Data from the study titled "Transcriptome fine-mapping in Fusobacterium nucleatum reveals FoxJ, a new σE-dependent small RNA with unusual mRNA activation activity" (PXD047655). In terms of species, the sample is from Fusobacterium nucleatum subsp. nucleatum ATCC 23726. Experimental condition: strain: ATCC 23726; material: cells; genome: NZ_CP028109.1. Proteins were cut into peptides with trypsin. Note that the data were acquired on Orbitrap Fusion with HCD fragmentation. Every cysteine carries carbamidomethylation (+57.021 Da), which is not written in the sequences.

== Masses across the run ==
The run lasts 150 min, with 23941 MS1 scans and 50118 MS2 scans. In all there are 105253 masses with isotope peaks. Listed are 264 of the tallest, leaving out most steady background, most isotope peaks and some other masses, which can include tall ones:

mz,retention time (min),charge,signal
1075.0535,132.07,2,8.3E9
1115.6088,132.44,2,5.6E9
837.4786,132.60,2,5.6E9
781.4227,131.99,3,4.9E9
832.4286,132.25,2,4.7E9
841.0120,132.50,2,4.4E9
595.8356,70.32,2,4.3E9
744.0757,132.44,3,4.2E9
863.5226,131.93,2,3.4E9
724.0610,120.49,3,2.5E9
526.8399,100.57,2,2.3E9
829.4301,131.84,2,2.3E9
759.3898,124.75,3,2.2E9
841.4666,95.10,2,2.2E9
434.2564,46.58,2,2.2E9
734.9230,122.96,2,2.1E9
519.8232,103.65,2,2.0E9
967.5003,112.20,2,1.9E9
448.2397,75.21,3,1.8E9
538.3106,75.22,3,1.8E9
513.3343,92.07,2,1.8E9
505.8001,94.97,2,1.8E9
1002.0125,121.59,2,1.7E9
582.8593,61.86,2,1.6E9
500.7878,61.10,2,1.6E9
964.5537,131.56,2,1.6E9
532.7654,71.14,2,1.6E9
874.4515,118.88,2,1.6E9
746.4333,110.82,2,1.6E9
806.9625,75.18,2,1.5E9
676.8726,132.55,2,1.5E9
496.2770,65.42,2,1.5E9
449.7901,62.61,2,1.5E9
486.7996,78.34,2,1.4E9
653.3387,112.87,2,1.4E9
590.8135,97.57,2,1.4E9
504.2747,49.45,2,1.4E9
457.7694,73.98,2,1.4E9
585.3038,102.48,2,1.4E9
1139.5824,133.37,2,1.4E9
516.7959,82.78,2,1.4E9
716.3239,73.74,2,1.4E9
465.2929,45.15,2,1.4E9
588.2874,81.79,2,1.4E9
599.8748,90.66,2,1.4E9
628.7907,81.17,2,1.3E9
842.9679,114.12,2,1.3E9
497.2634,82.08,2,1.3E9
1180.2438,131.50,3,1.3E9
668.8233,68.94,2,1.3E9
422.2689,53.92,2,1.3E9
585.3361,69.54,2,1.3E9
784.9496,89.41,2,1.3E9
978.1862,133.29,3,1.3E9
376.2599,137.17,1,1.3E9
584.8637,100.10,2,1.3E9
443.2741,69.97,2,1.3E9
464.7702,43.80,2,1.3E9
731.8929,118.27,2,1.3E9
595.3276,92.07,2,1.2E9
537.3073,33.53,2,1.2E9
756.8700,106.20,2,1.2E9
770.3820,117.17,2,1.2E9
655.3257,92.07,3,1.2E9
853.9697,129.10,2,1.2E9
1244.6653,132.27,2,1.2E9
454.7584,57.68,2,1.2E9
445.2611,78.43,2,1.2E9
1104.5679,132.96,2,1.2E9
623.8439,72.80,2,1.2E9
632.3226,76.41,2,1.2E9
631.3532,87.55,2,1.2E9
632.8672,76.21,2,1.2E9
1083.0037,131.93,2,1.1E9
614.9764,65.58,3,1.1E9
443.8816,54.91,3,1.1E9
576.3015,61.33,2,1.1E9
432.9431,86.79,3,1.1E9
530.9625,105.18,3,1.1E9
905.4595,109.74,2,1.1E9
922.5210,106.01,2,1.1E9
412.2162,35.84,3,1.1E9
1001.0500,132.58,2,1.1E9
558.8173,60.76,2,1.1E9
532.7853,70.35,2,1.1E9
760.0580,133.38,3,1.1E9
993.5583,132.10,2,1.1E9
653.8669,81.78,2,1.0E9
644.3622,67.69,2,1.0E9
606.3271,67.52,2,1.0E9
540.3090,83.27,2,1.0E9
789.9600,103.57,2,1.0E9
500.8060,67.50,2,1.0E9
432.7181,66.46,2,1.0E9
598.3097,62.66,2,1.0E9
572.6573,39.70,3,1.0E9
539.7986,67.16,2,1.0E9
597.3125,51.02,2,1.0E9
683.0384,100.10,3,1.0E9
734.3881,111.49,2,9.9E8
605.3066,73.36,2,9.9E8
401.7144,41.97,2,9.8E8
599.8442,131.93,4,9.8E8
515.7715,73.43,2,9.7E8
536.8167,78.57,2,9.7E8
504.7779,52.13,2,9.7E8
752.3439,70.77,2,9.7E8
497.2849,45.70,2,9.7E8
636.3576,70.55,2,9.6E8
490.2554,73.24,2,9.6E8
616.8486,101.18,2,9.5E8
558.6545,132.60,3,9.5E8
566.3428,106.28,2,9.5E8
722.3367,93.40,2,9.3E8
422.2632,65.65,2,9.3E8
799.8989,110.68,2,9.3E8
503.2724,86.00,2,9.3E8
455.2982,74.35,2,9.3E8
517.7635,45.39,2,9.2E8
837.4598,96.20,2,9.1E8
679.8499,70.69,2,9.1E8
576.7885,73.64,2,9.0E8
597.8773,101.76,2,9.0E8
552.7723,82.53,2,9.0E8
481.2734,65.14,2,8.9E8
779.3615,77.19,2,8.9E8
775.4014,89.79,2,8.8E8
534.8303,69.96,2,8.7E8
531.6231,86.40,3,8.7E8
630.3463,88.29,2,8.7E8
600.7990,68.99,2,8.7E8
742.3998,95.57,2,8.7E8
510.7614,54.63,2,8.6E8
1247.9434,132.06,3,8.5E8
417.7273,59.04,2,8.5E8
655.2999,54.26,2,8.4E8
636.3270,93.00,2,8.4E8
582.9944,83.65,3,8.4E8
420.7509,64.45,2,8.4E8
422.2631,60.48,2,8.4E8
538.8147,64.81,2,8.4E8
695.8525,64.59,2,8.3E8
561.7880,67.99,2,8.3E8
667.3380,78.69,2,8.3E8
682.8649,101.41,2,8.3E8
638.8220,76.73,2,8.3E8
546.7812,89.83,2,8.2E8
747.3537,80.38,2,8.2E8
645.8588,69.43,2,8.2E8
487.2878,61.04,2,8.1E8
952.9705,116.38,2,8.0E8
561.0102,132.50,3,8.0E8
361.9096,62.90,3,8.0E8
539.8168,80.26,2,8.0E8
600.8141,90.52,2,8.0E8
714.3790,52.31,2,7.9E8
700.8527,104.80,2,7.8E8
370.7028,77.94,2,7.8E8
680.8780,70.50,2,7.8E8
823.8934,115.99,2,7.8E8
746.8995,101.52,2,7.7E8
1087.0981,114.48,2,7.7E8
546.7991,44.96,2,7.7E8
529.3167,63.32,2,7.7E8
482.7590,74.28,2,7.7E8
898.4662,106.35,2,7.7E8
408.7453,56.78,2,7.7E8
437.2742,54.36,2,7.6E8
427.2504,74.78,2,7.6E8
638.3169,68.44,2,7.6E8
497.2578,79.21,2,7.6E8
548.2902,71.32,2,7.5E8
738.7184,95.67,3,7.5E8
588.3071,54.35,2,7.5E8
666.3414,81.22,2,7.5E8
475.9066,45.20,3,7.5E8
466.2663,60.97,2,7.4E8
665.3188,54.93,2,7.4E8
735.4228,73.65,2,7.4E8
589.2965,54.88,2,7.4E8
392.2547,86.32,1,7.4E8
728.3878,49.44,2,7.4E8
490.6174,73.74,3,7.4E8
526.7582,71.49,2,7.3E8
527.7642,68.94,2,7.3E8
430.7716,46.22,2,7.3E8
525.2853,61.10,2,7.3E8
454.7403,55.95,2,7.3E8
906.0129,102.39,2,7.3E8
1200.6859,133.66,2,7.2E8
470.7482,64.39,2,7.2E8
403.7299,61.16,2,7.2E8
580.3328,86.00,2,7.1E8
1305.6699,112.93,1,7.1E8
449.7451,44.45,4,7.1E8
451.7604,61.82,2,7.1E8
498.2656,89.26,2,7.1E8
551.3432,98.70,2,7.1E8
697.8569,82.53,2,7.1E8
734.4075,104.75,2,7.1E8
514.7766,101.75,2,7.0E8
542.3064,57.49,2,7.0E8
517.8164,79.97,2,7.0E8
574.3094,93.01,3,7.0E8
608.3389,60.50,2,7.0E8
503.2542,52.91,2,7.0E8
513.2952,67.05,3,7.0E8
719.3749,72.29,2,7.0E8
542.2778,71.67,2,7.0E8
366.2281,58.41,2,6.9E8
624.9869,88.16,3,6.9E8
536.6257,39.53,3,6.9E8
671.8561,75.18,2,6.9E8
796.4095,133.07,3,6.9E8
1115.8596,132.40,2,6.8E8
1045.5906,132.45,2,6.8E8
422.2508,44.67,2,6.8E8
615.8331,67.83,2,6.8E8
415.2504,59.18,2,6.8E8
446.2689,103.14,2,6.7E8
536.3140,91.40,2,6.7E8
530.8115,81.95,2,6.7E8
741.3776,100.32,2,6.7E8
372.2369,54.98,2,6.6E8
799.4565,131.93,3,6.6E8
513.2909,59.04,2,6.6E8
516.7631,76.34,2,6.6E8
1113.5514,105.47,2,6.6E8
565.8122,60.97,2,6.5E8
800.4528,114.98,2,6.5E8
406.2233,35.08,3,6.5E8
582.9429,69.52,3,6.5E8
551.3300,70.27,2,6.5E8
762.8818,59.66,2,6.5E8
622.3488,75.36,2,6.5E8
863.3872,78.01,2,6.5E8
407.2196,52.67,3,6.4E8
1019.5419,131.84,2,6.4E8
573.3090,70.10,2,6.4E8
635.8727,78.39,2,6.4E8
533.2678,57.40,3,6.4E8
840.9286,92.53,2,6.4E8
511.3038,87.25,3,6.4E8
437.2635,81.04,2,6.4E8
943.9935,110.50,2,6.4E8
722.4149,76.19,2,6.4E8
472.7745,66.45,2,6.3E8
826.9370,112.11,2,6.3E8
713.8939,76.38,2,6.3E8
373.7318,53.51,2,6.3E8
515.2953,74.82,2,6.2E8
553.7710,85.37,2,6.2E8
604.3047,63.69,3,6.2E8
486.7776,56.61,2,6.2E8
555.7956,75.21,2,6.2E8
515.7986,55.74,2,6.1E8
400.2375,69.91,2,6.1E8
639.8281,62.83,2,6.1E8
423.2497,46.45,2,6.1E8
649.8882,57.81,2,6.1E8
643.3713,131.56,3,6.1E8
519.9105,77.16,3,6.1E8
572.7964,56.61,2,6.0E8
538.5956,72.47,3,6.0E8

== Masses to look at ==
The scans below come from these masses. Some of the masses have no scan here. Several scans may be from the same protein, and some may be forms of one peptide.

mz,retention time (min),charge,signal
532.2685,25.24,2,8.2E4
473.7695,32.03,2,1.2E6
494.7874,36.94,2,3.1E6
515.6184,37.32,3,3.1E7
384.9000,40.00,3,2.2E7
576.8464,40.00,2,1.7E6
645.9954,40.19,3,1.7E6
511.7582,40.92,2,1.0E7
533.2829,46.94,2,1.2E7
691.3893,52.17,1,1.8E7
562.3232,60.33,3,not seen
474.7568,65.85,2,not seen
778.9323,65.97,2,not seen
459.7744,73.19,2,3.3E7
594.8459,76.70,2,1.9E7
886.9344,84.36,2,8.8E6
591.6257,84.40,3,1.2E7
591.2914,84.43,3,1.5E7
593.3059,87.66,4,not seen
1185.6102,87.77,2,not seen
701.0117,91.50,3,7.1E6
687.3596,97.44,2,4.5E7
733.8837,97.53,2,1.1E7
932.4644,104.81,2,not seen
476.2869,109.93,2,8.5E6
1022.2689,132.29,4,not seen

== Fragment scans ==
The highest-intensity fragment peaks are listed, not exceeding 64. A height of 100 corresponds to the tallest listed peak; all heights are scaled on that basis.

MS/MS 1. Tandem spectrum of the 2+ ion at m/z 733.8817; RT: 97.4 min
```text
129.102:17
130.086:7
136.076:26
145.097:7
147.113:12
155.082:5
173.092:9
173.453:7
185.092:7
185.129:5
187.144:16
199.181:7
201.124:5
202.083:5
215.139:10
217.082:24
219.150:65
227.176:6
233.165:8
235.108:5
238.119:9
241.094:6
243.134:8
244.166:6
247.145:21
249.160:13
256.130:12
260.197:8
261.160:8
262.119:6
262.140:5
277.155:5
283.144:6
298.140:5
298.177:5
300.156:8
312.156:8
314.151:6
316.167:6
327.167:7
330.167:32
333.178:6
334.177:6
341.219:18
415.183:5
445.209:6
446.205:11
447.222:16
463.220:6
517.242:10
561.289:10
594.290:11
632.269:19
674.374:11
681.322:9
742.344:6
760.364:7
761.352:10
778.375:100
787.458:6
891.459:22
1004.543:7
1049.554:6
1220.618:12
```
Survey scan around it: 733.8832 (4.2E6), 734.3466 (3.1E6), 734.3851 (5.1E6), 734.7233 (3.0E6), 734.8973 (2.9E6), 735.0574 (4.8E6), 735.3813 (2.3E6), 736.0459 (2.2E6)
Annotation:
- y7+, 778.375
- a2+, 219.150
- internal SEL, 330.167
- internal SE, 217.082
- y8+, 891.459
- b2+, 247.145
- internal PSFNAD, 632.269
- y1-H2O+, 129.102
- y4+, 447.222
- y1+, 147.113
- y11+, 1220.618
- y5+, 594.290
- internal PSFN, 446.205
- internal PSFNA, 517.242
- y7-NH3+, 761.352
- internal EL-CO, 215.139
- y6+, 681.322
- internal SEL-H2O, 312.156
- internal EL, 243.134
- y9+, 1004.543
- y1-NH3+, 130.086
- internal LL-CO, 199.181
- internal PS, 185.092
- y7-H2O+, 760.364
- b4-H2O+, 445.209
- b3+, 334.177
- b4+, 463.220
- internal FN, 262.119
- b3-H2O+, 316.167
- internal LL, 227.176
- y3+, 333.178
- internal LPS, 298.177
- internal SF, 235.108
- y2+, 262.140
Peptide candidates:
* FVSELLPSFNADK [firm]
From: Putative cysteine--tRNA ligase (HMPREF0397_1533, D5RE98)
Probably co-isolated: ATTAADFIIADDLK (2+), giving b2+ 173.092, y2+ 260.197, y5+ 561.289, y6+ 674.374, y7+ 787.458, y9+ 1049.554

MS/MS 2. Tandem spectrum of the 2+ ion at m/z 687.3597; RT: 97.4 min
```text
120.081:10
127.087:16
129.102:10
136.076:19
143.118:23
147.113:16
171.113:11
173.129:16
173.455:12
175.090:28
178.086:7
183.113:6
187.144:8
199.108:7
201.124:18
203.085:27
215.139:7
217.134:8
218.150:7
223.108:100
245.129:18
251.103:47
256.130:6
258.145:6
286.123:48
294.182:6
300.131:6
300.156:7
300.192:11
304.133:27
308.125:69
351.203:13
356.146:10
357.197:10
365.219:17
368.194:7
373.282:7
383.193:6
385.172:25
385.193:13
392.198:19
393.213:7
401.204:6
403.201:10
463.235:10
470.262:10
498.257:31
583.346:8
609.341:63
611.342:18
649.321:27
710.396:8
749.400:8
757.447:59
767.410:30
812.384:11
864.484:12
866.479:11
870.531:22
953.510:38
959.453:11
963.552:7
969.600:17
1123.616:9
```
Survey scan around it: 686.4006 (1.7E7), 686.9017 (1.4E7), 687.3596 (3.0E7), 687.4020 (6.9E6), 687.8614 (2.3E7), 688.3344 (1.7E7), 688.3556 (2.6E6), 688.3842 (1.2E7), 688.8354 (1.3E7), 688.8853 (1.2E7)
Annotation:
- a2+, 223.108
- b3+, 308.125
- y5+, 609.341
- b2+, 251.103
- y9+, 953.510
- y7+, 767.410
- internal GI-CO, 143.118
- internal PFF, 392.198
- Imm-Y, 136.076
- y2-NH3+, 201.124
- internal PF, 245.129
- y3+, 365.219
- y1+, 147.113
- y8+, 866.479
- internal GI, 171.113
- internal ISV, 300.192
- b4-H2O+, 403.201
- y1-H2O+, 129.102
- internal PFFA, 463.235
- Imm-F, 120.081
- y11+, 1123.616
- y7-H2O+, 749.400
- internal PF-CO, 217.134
- y2+, 218.150
- internal TP, 199.108
- internal GIS, 258.145
- internal GTP, 256.130
Peptide candidates:
* SYGISVGTPFFAK [firm]
From: Ethanolamine ammonia-lyase small subunit (eutC, Q8RH35)
Probably co-isolated: AMTVVLPTGEIIK (2+), giving b2+ 203.085, b3+ 304.133, y3+ 373.282, y7+ 757.447, y8+ 870.531, y9+ 969.600

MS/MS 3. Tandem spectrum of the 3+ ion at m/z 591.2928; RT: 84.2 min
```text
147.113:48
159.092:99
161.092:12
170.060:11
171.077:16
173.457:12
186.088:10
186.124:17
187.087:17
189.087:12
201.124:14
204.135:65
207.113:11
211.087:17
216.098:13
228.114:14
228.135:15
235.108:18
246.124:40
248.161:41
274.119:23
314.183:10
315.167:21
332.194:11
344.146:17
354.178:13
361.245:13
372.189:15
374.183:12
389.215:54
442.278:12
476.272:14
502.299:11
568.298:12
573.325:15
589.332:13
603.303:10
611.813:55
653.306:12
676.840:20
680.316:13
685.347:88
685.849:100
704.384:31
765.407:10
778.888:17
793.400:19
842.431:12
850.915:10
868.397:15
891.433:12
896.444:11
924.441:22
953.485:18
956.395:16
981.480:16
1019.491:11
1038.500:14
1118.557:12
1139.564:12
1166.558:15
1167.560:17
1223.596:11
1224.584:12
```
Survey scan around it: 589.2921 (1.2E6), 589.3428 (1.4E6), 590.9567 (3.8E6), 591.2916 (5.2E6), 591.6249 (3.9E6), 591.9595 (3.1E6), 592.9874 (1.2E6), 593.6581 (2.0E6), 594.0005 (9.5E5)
Annotation:
- y12++ isotope, 685.849
- Imm-W, 159.092
- y12++, 685.347
- y2+, 204.135
- y11++, 611.813
- y4+, 389.215
- y1+, 147.113
- y3-NH3+, 315.167
- y12-NH3++, 676.840
- y2-H2O+, 186.124
- y4-NH3+, 372.189
- b3+, 216.098
- y6+, 589.332
- y10-NH3+, 1118.557
- y10++, 568.298
- y5+, 502.299
- y3+, 332.194
- y3-H2O+, 314.183
- y11-NH3++, 603.303
Peptide candidates:
* AGSWFSFRDQSIGQGK isolated at M+1 [good]
From: Protein RecA (recA, Q8RFY0)
Probably co-isolated: TSESHIEDGIIDDITK (3+), giving b2+ 189.087, y2+ 248.161, y3+ 361.245, y4+ 476.272, y6+ 704.384, b9+ 956.395

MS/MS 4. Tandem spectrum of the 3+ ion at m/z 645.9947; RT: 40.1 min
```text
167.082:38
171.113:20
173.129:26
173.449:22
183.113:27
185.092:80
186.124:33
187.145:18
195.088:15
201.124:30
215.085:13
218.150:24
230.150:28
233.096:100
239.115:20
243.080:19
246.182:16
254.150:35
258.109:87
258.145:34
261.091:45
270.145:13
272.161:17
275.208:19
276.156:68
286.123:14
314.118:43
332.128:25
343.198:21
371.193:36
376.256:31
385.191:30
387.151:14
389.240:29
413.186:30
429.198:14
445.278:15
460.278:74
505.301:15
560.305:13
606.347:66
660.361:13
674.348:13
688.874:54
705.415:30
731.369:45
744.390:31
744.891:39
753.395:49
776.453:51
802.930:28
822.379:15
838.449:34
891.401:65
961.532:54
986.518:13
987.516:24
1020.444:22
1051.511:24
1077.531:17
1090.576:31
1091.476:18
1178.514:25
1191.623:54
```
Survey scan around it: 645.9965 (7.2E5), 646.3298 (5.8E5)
Annotation:
- a2+, 233.096
- y5+, 606.347
- y11+, 1191.623
- y9+, 961.532
- y13++, 688.874
- y7+, 776.453
- y14++, 753.395
- b2+, 261.091
- b3-H2O+, 314.118
- y14-H2O++ isotope, 744.891
- y16++, 838.449
- internal GK, 186.124
- y14-H2O++, 744.390
- y10+, 1090.576
- y3+, 376.256
- y6+, 705.415
- b4-H2O+, 413.186
- internal KT, 230.150
- y15++, 802.930
- b3+, 332.128
- internal AV, 171.113
- y2+, 275.208
- b2-H2O+, 243.080
- y4+, 505.301
- b16-H2O++, 822.379
- y12++, 660.361
Peptide candidates:
* EMAVEGKTEGQAVTETKK [firm]
From: Ethanolamine ammonia-lyase small subunit (eutC, Q8RH35)
Probably co-isolated: LSAECGNDNIAK (2+), giving b2+ 201.124, y2+ 218.150, b3+ 272.161, y4+ 445.278, y5+ 560.305, y6+ 674.348, y7+ 731.369, y8+ 891.401, y9+ 1020.444, y10+ 1091.476, y11+ 1178.514

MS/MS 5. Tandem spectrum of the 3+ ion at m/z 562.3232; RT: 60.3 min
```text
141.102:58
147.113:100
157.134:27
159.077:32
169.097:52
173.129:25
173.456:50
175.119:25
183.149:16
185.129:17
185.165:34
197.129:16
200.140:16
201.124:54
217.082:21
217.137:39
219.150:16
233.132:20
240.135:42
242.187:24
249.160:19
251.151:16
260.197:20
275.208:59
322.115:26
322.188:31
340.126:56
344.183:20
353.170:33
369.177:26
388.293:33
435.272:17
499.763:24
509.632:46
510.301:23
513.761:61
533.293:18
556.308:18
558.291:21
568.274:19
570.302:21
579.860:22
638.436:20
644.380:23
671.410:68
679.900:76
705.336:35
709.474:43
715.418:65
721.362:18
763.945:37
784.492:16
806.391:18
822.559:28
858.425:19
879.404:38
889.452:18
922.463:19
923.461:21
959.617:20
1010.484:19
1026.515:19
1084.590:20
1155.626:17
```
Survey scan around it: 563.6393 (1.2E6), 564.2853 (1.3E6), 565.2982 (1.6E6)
Annotation:
- y1+, 147.113
- y13++, 679.900
- y14++, 715.418
- y2+, 275.208
- y15+++, 509.632
- y6+, 709.474
- internal PAA, 240.135
- y15++, 763.945
- y3+, 388.293
- b2+, 159.077
- internal AHI, 322.188
- y7+, 822.559
- internal PAAE, 369.177
- y12++, 644.380
- y11++, 579.860
- y5+, 638.436
- y8+, 959.617
- internal IAHI, 435.272
Peptide candidates:
* GTPAAEAGAHIAHIIKK [firm]
From: Ethanolamine ammonia-lyase small subunit (eutC, Q8RH35)

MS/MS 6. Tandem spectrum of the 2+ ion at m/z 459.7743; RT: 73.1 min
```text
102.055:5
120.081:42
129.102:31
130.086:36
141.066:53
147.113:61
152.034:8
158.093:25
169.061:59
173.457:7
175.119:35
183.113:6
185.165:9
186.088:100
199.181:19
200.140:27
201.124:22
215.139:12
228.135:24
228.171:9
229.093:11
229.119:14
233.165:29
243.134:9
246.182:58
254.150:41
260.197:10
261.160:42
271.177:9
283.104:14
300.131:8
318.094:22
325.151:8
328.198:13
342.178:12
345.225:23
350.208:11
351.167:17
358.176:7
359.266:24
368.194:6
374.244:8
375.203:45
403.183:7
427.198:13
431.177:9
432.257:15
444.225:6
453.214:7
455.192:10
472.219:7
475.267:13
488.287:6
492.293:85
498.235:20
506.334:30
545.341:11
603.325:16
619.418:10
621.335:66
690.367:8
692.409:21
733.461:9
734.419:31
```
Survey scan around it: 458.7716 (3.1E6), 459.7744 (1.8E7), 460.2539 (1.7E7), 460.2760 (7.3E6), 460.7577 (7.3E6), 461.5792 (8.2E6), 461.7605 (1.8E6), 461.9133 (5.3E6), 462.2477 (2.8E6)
Annotation:
- b2+, 186.088
- y1+, 147.113
- b2-NH3+, 169.061
- y2+, 246.182
- internal NLF, 375.203
- Imm-F, 120.081
- y1-NH3+, 130.086
- y1-H2O+, 129.102
- y4+, 506.334
- a2+, 158.093
- y3+, 359.266
- b3-NH3+, 283.104
- internal NNL, 342.178
- y5+, 619.418
- y6+, 733.461
- y2-H2O+, 228.171
- internal LFI, 374.244
- b3+, 300.131
- internal NLFI, 488.287
Peptide candidates:
* ANNLFIVK [firm]
From: Ethanolamine ammonia-lyase small subunit (eutC, Q8RH35)
Probably co-isolated: ANIEFGLR (2+), giving y1+ 175.119, y3+ 345.225, y4+ 492.293, y5+ 621.335, y6+ 734.419

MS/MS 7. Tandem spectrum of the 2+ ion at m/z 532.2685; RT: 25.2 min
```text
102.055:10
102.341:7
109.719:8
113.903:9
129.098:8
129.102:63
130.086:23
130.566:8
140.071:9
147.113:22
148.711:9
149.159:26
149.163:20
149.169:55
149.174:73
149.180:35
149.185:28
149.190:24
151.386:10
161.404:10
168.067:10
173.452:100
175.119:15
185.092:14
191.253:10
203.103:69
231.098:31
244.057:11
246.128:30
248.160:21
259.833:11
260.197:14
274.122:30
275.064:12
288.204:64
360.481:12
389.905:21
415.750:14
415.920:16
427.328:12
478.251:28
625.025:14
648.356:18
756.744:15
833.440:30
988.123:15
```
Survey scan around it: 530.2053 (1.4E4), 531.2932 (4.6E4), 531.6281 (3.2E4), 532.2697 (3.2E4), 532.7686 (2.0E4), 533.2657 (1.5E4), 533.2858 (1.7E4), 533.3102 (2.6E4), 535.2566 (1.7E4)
Annotation:
- a2+, 203.103
- y1-H2O+, 129.102
- b2+, 231.098
- y8+, 833.440
- y4+, 478.251
- y1-NH3+, 130.086
- y1+, 147.113
- y2+, 248.160
- y6+, 648.356
- Imm-E, 102.055
Peptide candidates:
* TEGQAVTETK [firm]
From: Ethanolamine ammonia-lyase small subunit (eutC, Q8RH35)

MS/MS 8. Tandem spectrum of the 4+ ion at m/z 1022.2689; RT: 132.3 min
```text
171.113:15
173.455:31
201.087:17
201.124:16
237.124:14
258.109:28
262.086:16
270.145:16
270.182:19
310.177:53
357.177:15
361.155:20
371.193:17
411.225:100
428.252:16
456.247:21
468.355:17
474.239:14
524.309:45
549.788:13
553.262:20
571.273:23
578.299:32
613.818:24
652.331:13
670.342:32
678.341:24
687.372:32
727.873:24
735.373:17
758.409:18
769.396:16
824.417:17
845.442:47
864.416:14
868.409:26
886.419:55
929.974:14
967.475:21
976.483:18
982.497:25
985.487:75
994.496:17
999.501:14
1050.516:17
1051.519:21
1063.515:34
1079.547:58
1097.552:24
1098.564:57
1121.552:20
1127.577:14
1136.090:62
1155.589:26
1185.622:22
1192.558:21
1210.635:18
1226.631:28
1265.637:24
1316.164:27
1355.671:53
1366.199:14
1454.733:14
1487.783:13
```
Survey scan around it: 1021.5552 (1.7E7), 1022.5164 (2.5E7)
Annotation:
- y3+, 411.225
- b10+, 985.487
- y21++, 1136.090
- y20++, 1079.547
- b11+, 1098.564
- b9+, 886.419
- y2+, 310.177
- b14+, 1355.671
- y7+, 845.442
- y4+, 524.309
- y9+, 1063.515
- y5+, 687.372
- b7+, 670.342
- b13+, 1226.631
- internal GAE, 258.109
- y24++, 1316.164
- b9-H2O+, 868.409
- b12+, 1155.589
- y23++, 1265.637
- b6+, 571.273
- y22++, 1185.622
- b10-H2O+, 967.475
- b5+, 456.247
- y10+, 1192.558
- internal VTC, 361.155
- b6-H2O+, 553.262
- b3+, 270.182
- y6+, 758.409
- y8+, 976.483
- y18++, 994.496
- internal AE, 201.087
- y6-NH3++, 371.193
- internal TC, 262.086
- internal VT, 201.124
- a5+, 428.252
- internal GLAD, 357.177
- internal GL, 171.113
- internal TCVL, 474.239
- b15+, 1454.733
- y21-NH3++, 1127.577
- y17++, 929.974
- b7-H2O+, 652.331
Peptide candidates:
* VGLADDVSEVLGAEVTCVLIGERPGLATAESMSAYITYK isolated at M+1 [firm]
From: Ethanolamine ammonia-lyase small subunit (eutC, Q8RH35)

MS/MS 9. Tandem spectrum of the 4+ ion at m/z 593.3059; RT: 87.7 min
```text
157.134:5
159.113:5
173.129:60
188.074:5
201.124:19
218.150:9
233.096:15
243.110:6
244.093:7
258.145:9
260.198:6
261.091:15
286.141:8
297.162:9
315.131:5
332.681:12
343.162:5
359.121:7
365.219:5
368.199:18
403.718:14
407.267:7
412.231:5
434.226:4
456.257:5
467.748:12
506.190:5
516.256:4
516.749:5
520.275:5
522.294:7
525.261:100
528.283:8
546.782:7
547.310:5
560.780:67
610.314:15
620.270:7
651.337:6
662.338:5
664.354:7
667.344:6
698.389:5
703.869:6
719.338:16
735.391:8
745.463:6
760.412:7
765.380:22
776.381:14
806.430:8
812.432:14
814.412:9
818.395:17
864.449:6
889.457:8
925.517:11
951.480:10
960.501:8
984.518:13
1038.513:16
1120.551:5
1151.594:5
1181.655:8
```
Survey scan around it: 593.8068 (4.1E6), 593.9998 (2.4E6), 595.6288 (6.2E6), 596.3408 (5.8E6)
Annotation:
- b10++, 525.261
- b11++, 560.780
- internal LS-CO, 173.129
- y6+, 765.380
- internal LS, 201.124
- b7++, 368.199
- y9+, 1038.513
- b12++, 610.314
- b8++, 403.718
- b6++, 332.681
- b9++, 467.748
- y8+, 951.480
- b5++, 297.162
- y17++, 889.457
- b7+, 735.391
- b8+, 806.430
- internal DAV, 286.141
- b6+, 664.354
- internal NED, 359.121
- internal QD, 244.093
- y3+, 407.267
- y4+, 522.294
- y7+, 864.449
- y5+, 651.337
- y2+, 260.198
- internal AQD, 315.131
- b10-NH3++, 516.749
- b4+, 456.257
- b11+, 1120.551
- internal VNE, 343.162
- internal NEDF, 506.190
- y10+, 1151.594
- b10-H2O++, 516.256
Peptide candidates:
* LRADHAAAQDAVLSSVNEDFLK [firm]
From: Ethanolamine ammonia-lyase small subunit (eutC, Q8RH35)

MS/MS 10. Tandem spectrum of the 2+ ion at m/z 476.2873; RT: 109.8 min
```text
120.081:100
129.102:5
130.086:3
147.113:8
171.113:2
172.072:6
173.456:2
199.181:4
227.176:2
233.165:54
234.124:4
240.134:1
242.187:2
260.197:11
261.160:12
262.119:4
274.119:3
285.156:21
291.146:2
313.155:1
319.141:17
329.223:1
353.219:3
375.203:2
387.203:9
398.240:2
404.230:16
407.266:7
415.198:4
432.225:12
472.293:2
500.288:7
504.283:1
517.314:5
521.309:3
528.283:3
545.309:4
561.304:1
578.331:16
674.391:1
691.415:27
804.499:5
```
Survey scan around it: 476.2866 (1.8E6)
Annotation:
- Imm-F, 120.081
- a2+, 233.165
- y6+, 691.415
- internal LGN, 285.156
- internal GNF, 319.141
- y5+, 578.331
- b2+, 261.160
- internal LGNF, 432.225
- y2+, 260.197
- y1+, 147.113
- y3+, 407.266
- internal GN, 172.072
- y1-H2O+, 129.102
- y7+, 804.499
- a5+, 517.314
- internal NF-CO, 234.124
- b5+, 545.309
- internal NF, 262.119
- internal LL-CO, 199.181
- y1-NH3+, 130.086
- y4+, 521.309
- b5-NH3+, 528.283
- internal LG, 171.113
- internal LL, 227.176
- internal NFL, 375.203
- y2-H2O+, 242.187
- internal LLGN, 398.240
- y4-NH3+, 504.283
- y5-NH3+, 561.304
- y6-NH3+, 674.391
Peptide candidates:
* FLLGNFLK [firm]
From: PRD domain protein (HMPREF0397_0764, D5RC29)

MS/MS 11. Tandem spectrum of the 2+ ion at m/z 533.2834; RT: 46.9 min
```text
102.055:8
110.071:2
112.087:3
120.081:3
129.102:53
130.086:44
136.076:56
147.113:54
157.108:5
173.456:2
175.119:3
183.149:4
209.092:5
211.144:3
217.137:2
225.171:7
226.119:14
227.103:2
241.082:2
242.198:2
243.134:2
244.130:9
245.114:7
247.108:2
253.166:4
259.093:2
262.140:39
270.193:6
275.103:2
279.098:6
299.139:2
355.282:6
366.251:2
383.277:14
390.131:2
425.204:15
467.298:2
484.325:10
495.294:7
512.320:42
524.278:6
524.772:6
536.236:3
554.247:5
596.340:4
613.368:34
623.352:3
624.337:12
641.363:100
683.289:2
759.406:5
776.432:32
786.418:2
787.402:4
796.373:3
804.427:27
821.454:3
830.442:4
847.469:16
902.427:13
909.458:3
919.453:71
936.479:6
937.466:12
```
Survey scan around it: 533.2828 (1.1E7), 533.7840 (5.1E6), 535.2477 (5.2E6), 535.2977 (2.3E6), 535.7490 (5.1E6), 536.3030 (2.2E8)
Annotation:
- b5+, 641.363
- b7+, 919.453
- Imm-Y, 136.076
- y1+, 147.113
- y1-H2O+, 129.102
- y1-NH3+, 130.086
- b4+, 512.320
- y2+, 262.140
- a5+, 613.368
- a6+, 776.432
- b6+, 804.427
- y3+, 425.204
- b3+, 383.277
- b7-NH3+, 902.427
- b5-NH3+, 624.337
- a4+, 484.325
- y2-H2O+, 244.130
- Imm-E, 102.055
- b4-NH3+, 495.294
- y2-NH3+, 245.114
- prec-NH3++, 524.772
- a3+, 355.282
- internal YD, 279.098
- prec-H2O++, 524.278
- b2+, 270.193
- y4+, 554.247
- b2-NH3+, 253.166
- b6-NH3+, 787.402
- y7+, 909.458
- y4-H2O+, 536.236
- y6+, 796.373
- Imm-R-NH3, 112.087
- b5-H2O+, 623.352
- y5+, 683.289
- b3-NH3+, 366.251
- a2+, 242.198
- internal EE-H2O, 241.082
- internal LE, 243.134
- b6-H2O+, 786.418
- internal EE, 259.093
Peptide candidates:
* RLLEEYDK [firm]
From: Adhesion protein FadA (HMPREF0397_2095, D5RFW0)

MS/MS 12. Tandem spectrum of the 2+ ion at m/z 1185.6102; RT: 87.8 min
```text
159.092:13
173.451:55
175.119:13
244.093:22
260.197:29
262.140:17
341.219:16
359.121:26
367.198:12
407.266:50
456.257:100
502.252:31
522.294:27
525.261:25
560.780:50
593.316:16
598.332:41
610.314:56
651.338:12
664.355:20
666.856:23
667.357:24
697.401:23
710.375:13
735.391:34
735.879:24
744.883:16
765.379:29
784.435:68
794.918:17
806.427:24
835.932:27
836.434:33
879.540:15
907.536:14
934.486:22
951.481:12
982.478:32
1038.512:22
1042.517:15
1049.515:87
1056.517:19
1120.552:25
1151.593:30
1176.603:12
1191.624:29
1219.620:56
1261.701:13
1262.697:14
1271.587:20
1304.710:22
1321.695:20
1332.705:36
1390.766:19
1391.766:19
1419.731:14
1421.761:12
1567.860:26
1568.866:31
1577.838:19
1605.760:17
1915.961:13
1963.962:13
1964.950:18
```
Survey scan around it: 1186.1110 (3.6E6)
Same neutral mass as scan 9, at another charge and at about the same time. Shared peaks include that scan's y2+, y3+, y4+, y5+, y6+, y8+, y9+ and y10+.
Annotation:
- b4+, 456.257
- b10+, 1049.515
- b12++, 610.314
- b12+, 1219.620
- b11++, 560.780
- y3+, 407.266
- b13+, 1332.705
- b7+, 735.391
- b19++, 982.478
- y10+, 1151.593
- y2+, 260.197
- y6+, 765.379
- a12+, 1191.624
- y4+, 522.294
- internal NED, 359.121
- b11+, 1120.552
- b8+, 806.427
- b13++ isotope, 667.357
- b13++, 666.856
- internal QD, 244.093
- y9+, 1038.512
- a13+, 1304.710
- b9+, 934.486
- y12+, 1321.695
- b6+, 664.355
- b19+ isotope, 1964.950
- b15-H2O++, 744.883
- b5+, 593.316
- b14+, 1419.731
- b14++, 710.375
- b19+, 1963.962
- prec-H2O++, 1176.603
- y5+, 651.338
- y8+, 951.481
Peptide candidates:
* LRADHAAAQDAVLSSVNEDFLK [firm]
From: Ethanolamine ammonia-lyase small subunit (eutC, Q8RH35)

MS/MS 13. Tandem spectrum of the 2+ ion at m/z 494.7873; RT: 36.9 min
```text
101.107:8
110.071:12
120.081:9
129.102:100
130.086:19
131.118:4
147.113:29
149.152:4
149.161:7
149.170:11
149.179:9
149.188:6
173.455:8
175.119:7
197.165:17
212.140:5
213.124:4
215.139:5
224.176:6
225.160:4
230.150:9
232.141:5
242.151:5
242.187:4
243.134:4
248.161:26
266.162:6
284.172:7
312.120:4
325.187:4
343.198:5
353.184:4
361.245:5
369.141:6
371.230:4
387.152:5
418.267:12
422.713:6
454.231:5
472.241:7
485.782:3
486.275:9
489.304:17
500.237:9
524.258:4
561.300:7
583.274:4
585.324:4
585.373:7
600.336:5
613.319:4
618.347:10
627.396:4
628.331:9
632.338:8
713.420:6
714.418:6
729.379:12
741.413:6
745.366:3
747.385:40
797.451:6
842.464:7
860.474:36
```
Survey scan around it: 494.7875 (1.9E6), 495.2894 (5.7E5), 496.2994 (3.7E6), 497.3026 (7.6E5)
Annotation:
- y1-H2O+, 129.102
- y7+, 747.385
- y8+, 860.474
- y1+, 147.113
- y2+, 248.161
- y1-NH3+, 130.086
- y5+, 489.304
- y7-H2O+, 729.379
- y4+, 418.267
- y6+, 618.347
- y2-H2O+, 230.150
- prec-NH3++, 486.275
- b6+, 628.331
- a1+, 101.107
- b8+, 842.464
- b7+, 741.413
- b2-H2O+, 224.176
- a7+, 713.420
- internal EEAG, 387.152
- internal AGL, 242.151
- internal AGLT, 343.198
- internal LT, 215.139
- y3+, 361.245
- y6-H2O+, 600.336
- internal LE, 243.134
- b2+, 242.187
- b2-NH3+, 225.160
- b3+, 371.230
- prec-H2O++, 485.782
Peptide candidates:
* KLEEAGLTK [firm]
From: PRD domain protein (HMPREF0397_0764, D5RC29)

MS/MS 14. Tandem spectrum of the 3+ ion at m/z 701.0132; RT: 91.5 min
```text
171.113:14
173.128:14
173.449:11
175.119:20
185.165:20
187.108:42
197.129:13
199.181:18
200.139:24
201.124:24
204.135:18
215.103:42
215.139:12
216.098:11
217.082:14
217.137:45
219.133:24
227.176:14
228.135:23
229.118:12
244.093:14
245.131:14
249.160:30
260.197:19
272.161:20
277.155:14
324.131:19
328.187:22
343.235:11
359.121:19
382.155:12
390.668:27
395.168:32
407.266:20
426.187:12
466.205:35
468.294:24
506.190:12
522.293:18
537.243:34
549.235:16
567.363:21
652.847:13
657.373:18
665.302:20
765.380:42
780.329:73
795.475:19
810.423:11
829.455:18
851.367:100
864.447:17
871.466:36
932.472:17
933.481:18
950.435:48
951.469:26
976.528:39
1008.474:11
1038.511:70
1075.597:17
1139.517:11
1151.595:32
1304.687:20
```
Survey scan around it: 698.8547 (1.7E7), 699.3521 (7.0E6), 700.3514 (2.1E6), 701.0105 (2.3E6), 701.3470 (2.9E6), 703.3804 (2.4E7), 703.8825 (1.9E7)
Relative to scan 9, the neutral mass is about 269.18 Da lighter. Shared peaks include that scan's y2+, y3+, y4+, y6+, y7+, y9+ and y10+. Moved by the same mass, divided by the ion's charge: that scan's b6+ to 395.168 (b4+ here), b7+ to 466.205 (b5+ here), b8+ to 537.243 (b6+ here), b10++ to 390.668 (b8++ here), b11+ to 851.367 (b9+ here).
Annotation:
- b9+, 851.367
- b8+, 780.329
- y9+, 1038.511
- b10+, 950.435
- y6+, 765.380
- internal SV, 187.108
- b5+, 466.205
- b6+, 537.243
- y10+, 1151.595
- b4+, 395.168
- b8++, 390.668
- internal LS, 201.124
- y12-NH3+, 1304.687
- b7+, 665.302
- y3+, 407.266
- y2+, 260.197
- internal NED, 359.121
- b3+, 324.131
- y4+, 522.293
- y3++, 204.135
- y7+, 864.447
- internal AV, 171.113
- internal LS-CO, 173.128
- internal QD, 244.093
- y12-NH3++, 652.847
- internal NEDF, 506.190
- b9++, 426.187
- b8-NH3++, 382.155
- internal QD-CO, 216.098
Peptide candidates:
* ADHAAAQDAVLSSVNEDFLK [firm]
From: Ethanolamine ammonia-lyase small subunit (eutC, Q8RH35)

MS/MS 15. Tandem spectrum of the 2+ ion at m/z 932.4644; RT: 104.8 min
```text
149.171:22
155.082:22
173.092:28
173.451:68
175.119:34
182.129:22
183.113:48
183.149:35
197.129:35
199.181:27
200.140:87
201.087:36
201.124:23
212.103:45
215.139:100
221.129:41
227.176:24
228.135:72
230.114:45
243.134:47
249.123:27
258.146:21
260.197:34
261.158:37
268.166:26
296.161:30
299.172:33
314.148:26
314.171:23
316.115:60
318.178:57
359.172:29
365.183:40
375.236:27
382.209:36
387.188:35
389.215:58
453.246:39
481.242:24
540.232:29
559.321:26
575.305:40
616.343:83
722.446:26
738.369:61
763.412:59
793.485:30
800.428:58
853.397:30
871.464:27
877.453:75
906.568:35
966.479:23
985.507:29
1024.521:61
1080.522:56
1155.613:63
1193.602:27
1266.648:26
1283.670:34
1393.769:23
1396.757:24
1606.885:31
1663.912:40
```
Annotation:
- a2+, 215.139
- y6+, 738.369
- internal AED, 316.115
- y9+, 1080.522
- b2+, 243.134
- y5+, 575.305
- y3-H2O+, 387.188
- b3-H2O+, 296.161
- y7+, 853.397
- b5-H2O+, 540.232
- y10+, 1193.602
- y8+, 966.479
- b3+, 314.171
- y2-H2O+, 258.146
Peptide candidates:
* EIAEDLINLDYGIEEK [firm]
From: UvrABC system protein B (uvrB, Q8RGR2)

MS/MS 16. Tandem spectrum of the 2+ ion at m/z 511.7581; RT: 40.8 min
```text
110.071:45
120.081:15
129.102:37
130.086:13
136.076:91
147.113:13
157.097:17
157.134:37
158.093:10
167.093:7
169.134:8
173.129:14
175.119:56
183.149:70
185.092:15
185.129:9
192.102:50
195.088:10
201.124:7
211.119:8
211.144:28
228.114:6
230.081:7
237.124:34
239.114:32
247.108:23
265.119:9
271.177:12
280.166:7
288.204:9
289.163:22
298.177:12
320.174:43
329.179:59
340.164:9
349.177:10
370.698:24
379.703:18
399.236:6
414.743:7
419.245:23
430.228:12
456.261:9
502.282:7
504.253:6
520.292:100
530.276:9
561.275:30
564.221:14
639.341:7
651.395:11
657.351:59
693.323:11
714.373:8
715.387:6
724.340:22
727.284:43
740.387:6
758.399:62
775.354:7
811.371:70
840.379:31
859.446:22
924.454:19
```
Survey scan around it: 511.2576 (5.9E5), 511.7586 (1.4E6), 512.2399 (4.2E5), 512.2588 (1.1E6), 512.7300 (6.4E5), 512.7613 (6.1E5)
Annotation:
- y4+, 520.292
- Imm-Y, 136.076
- y6+, 758.399
- y5+, 657.351
- y5++, 329.179
- y1+, 175.119
- Imm-H, 110.071
- y5-H2O++, 320.174
- a2+, 237.124
- internal TH, 239.114
- y6-H2O++, 370.698
- y3+, 419.245
- b2-H2O+, 247.108
- y7+, 859.446
- y6++, 379.703
- y7++, 430.228
- y2-NH3+, 271.177
- y1-NH3+, 158.093
- y2+, 288.204
- b2+, 265.119
- internal TTH, 340.164
- internal TH-CO, 211.119
- y5-H2O+, 639.341
- y4-H2O+, 502.282
- y6-H2O+, 740.387
Peptide candidates:
* YTTHTMLR [firm]
From: Ethanolamine ammonia-lyase small subunit (eutC, Q8RH35)

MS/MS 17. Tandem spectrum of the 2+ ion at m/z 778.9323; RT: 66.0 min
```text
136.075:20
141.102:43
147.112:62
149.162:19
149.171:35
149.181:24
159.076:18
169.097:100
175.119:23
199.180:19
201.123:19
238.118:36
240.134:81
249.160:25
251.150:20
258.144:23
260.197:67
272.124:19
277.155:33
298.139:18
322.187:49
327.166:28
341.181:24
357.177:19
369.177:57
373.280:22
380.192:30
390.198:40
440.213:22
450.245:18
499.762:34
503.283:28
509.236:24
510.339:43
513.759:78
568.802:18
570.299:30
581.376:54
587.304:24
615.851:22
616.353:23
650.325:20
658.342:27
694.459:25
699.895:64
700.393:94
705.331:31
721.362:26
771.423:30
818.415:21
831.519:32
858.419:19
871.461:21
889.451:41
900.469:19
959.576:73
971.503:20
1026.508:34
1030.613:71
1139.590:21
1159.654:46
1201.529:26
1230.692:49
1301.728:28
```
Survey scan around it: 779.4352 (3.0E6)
Against scan 5, this peptide measures about 128.10 Da lighter. Shared peaks include that scan's b2+ and y1+. Shifted by that mass: that scan's y3+ to 260.197 (y2+ here), y5+ to 510.339 (y4+ here), y6+ to 581.376 (y5+ here), y7+ to 694.459 (y6+ here), y8+ to 831.519 (y7+ here).
Annotation:
- y14++ isotope, 700.393
- internal PAA, 240.134
- y9+, 959.576
- y10+, 1030.613
- y2+, 260.197
- y14++, 699.895
- y1+, 147.112
- internal PAAE, 369.177
- y5+, 581.376
- y12+, 1230.692
- internal AHI, 322.187
- y11+, 1159.654
- y4+, 510.339
- b3-H2O+, 238.118
- y7+, 831.519
- b5-H2O+, 380.192
- b4+, 327.166
- y13+, 1301.728
- y6+, 694.459
- b6-H2O+, 509.236
- internal TPAA, 341.181
- y12++ isotope, 616.353
- y12++, 615.851
- y3+, 373.280
- internal PAAEA, 440.213
- internal AAE, 272.124
- b2+, 159.076
Peptide candidates:
* GTPAAEAGAHIAHIIK [firm]
From: Ethanolamine ammonia-lyase small subunit (eutC, Q8RH35)

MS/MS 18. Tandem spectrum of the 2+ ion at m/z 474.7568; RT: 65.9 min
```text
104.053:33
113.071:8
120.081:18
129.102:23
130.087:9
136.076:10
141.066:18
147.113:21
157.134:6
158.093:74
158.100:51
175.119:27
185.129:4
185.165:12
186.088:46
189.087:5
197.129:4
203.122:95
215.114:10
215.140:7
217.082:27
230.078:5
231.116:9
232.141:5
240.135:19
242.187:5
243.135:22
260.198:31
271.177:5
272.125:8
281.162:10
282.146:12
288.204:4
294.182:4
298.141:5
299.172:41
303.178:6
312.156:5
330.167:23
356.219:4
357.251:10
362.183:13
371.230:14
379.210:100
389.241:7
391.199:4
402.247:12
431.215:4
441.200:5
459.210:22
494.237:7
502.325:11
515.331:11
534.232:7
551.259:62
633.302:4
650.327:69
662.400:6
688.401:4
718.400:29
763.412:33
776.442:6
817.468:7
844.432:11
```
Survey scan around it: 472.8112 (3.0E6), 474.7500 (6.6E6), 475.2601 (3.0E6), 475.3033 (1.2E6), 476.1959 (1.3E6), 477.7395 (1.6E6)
Annotation:
- a2+, 203.122
- Imm-M, 104.053
- y2+, 260.198
- y6+, 718.400
- y1-H2O+, 129.102
- internal SEL, 330.167
- internal SELE, 459.210
- y1+, 147.113
- y3-H2O+, 371.230
- y4+, 502.325
- y1-NH3+, 130.087
- b2+, 231.116
- y3+, 389.241
- y7+, 817.468
- y2-H2O+, 242.187
- internal SEL-H2O, 312.156
- internal LEL, 356.219
Peptide candidates:
* MVSELELK [firm]
From: Ethanolamine ammonia-lyase small subunit (eutC, Q8RH35)
Probably co-isolated: NALVGDFGR (2+), giving y1+ 175.119, b2+ 186.088, y2+ 232.141, b3+ 299.172, y3+ 379.210, y4+ 494.237, y5+ 551.259, y6+ 650.327, y7+ 763.412

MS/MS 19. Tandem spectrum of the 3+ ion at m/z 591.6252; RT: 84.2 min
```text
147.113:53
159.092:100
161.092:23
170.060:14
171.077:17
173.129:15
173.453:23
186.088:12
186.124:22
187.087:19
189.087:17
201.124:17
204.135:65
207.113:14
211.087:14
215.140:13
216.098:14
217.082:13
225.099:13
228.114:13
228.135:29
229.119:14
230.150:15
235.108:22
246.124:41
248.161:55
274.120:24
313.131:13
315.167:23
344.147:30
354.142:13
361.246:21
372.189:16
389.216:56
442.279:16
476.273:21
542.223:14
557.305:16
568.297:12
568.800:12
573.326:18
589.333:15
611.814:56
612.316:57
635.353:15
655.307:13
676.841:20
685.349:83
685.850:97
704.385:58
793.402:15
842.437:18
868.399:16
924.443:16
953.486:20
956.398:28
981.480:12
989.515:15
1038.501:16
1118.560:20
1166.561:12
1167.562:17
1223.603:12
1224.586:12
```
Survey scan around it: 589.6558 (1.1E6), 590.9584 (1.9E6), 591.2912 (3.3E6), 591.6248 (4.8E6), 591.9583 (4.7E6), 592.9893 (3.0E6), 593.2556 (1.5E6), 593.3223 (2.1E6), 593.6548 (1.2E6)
Annotation:
- y6+, 704.385
- y2+, 248.161
- y1+, 147.113
- internal IDD, 344.147
- b9+, 956.398
- a2+, 161.092
- y3+, 361.246
- y4+, 476.273
- y10+, 1118.560
- b2-H2O+, 171.077
- b2+, 189.087
- y2-H2O+, 230.150
- y9+, 989.515
- b5+, 542.223
- b6+, 655.307
- internal ESH, 354.142
Peptide candidates:
* TSESHIEDGIIDDITK [firm]
From: Ethanolamine ammonia-lyase small subunit (eutC, Q8RH35)

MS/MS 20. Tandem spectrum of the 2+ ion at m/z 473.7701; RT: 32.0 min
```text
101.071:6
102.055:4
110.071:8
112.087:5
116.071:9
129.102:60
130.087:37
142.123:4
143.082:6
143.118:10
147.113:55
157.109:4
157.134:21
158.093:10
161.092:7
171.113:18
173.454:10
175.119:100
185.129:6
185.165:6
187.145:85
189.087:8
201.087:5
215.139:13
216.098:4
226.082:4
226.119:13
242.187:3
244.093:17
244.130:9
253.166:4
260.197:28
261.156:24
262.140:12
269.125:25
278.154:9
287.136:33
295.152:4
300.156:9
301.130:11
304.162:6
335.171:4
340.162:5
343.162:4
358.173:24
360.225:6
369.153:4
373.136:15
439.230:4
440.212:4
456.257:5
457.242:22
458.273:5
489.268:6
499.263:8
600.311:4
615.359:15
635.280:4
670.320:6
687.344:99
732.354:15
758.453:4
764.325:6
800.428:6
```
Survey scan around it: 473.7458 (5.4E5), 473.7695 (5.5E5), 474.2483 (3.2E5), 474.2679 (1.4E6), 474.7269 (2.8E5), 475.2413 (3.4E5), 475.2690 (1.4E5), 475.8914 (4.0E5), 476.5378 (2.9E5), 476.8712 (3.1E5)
Annotation:
- b6+, 687.344
- y1-H2O+, 129.102
- y1+, 147.113
- y1-NH3+, 130.087
- y2+, 260.197
- b2+, 189.087
- internal IRND, 499.263
- a2+, 161.092
- b7+, 800.428
- y4+, 489.268
- b6-NH3+, 670.320
- b4+, 458.273
- Imm-R-NH3, 112.087
- internal NDL, 343.162
- y6+, 758.453
- b6-H2O++, 335.171
- y2-H2O+, 242.187
Peptide candidates:
* STIRNDLK [good]
From: PRD domain protein (HMPREF0397_0764, D5RC29)

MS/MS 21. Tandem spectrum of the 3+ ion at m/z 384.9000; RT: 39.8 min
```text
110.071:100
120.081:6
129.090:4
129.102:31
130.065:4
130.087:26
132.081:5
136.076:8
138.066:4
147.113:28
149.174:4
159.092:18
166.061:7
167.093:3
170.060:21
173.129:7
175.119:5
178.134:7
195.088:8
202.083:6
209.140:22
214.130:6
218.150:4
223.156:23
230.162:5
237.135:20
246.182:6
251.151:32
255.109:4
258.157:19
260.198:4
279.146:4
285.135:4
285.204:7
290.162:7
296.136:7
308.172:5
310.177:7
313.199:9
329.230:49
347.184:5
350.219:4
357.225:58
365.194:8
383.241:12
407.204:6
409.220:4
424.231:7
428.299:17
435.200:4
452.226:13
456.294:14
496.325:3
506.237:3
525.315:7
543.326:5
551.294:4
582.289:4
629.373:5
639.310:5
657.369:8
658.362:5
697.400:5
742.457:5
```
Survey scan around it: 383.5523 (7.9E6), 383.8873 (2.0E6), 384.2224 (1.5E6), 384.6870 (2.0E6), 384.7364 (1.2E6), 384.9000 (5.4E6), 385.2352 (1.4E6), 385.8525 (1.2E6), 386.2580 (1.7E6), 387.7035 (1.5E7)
Annotation:
- Imm-H, 110.071
- b3+, 357.225
- a3+, 329.230
- internal IH, 251.151
- y1-H2O+, 129.102
- y1+, 147.113
- y1-NH3+, 130.087
- internal IH-CO, 223.156
- internal HV-CO, 209.140
- internal HV, 237.135
- b2+, 258.157
- a4+, 428.299
- b4+, 456.294
- internal SNIH, 452.226
- y3+, 383.241
- b6+, 657.369
- internal NIH, 365.194
- b5-H2O+, 525.315
- y2+, 246.182
- internal SN, 202.083
- y6+, 697.400
- b5+, 543.326
- a6+, 629.373
- a2+, 230.162
- internal IHV, 350.219
- y4+, 496.325
Peptide candidates:
* RTVVSNIHVK [firm]
From: Ethanolamine ammonia-lyase small subunit (eutC, Q8RH35)

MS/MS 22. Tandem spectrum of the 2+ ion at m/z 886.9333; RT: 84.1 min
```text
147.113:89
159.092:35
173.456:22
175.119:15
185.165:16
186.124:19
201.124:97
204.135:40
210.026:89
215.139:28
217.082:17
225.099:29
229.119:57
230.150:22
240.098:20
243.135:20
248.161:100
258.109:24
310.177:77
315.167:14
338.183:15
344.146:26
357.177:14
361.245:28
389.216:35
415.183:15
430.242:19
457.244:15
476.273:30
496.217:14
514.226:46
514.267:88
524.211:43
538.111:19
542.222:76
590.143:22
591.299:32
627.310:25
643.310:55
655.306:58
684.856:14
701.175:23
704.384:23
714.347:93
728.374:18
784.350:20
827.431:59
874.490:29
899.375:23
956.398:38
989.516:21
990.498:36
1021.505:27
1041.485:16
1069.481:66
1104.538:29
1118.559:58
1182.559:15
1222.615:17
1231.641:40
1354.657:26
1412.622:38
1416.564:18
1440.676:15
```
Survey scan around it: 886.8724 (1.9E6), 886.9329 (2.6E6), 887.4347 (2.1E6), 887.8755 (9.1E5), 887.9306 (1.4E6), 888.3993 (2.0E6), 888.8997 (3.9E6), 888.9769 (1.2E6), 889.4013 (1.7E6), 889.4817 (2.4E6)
Same neutral mass as scan 19, in a different charge state and at about the same time. The peaks in common include scan 19's b9+, y1+, y2+, y3+, y4+, y6+, y9+ and y10+.
Annotation:
- y2+, 248.161
- y1+, 147.113
- b5+, 542.222
- b10+, 1069.481
- b6+, 655.306
- y10+, 1118.559
- a5+, 514.226
- b5-H2O+, 524.211
- y11+, 1231.641
- b13+, 1412.622
- b9+, 956.398
- y5+, 591.299
- y4+, 476.273
- y8+, 874.490
- y3+, 361.245
- internal IDD, 344.146
- a6+, 627.310
- y6+, 704.384
- b8+, 899.375
- y2-H2O+, 230.150
- y9+, 989.516
- b7+, 784.350
- y13++, 728.374
- a10+, 1041.485
- internal SHI, 338.183
- b11+, 1182.559
- internal IEDG, 415.183
- y12++, 684.856
Peptide candidates:
* TSESHIEDGIIDDITK [firm]
From: Ethanolamine ammonia-lyase small subunit (eutC, Q8RH35)

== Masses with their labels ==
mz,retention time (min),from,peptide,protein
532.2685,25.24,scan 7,TEGQAVTETK,eutC
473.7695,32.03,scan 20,STIRNDLK,PRD domain protein (D5RC29)
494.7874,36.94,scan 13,KLEEAGLTK,PRD domain protein (D5RC29)
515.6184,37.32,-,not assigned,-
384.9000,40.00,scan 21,RTVVSNIHVK,eutC
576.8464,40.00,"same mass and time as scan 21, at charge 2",RTVVSNIHVK,eutC
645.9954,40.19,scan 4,EMAVEGKTEGQAVTETKK,eutC
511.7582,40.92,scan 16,YTTHTMLR,eutC
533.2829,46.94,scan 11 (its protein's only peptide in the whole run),RLLEEYDK,Adhesion protein FadA (D5RFW0) (rests on one peptide)
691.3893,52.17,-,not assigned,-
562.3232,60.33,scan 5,GTPAAEAGAHIAHIIKK,eutC
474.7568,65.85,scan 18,MVSELELK,eutC
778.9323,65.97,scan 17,GTPAAEAGAHIAHIIK,eutC
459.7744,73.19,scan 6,ANNLFIVK,eutC
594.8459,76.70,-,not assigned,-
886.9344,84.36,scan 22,TSESHIEDGIIDDITK,eutC
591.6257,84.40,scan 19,TSESHIEDGIIDDITK,eutC
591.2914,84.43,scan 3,AGSWFSFRDQSIGQGK isolated at M+1,recA
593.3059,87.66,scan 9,LRADHAAAQDAVLSSVNEDFLK,eutC
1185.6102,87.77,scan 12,LRADHAAAQDAVLSSVNEDFLK,eutC
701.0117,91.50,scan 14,ADHAAAQDAVLSSVNEDFLK,eutC
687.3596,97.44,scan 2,SYGISVGTPFFAK,eutC
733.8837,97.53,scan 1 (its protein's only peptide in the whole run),FVSELLPSFNADK,Putative cysteine--tRNA ligase (D5RE98) (rests on one peptide)
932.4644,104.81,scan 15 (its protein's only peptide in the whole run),EIAEDLINLDYGIEEK,uvrB (rests on one peptide)
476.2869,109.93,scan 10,FLLGNFLK,PRD domain protein (D5RC29)
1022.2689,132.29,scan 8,VGLADDVSEVLGAEVTCVLIGERPGLATAESMSAYITYK isolated at M+1,eutC

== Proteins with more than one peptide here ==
- Scans 2, 4, 5, 6, 7, 8, 9, 12, 14, 16, 17, 18, 19, 21 and 22: 13 peptides of Ethanolamine ammonia-lyase small subunit (eutC, Q8RH35). These scans cover residues 1-8, 17-50, 88-125, 192-204, 208-246 and 256-282 of its 295 residues.
- Scans 10, 13 and 20: 3 peptides of PRD domain protein (HMPREF0397_0764, D5RC29). These scans cover residues 113-120, 477-485 and 531-538 of its 668 residues.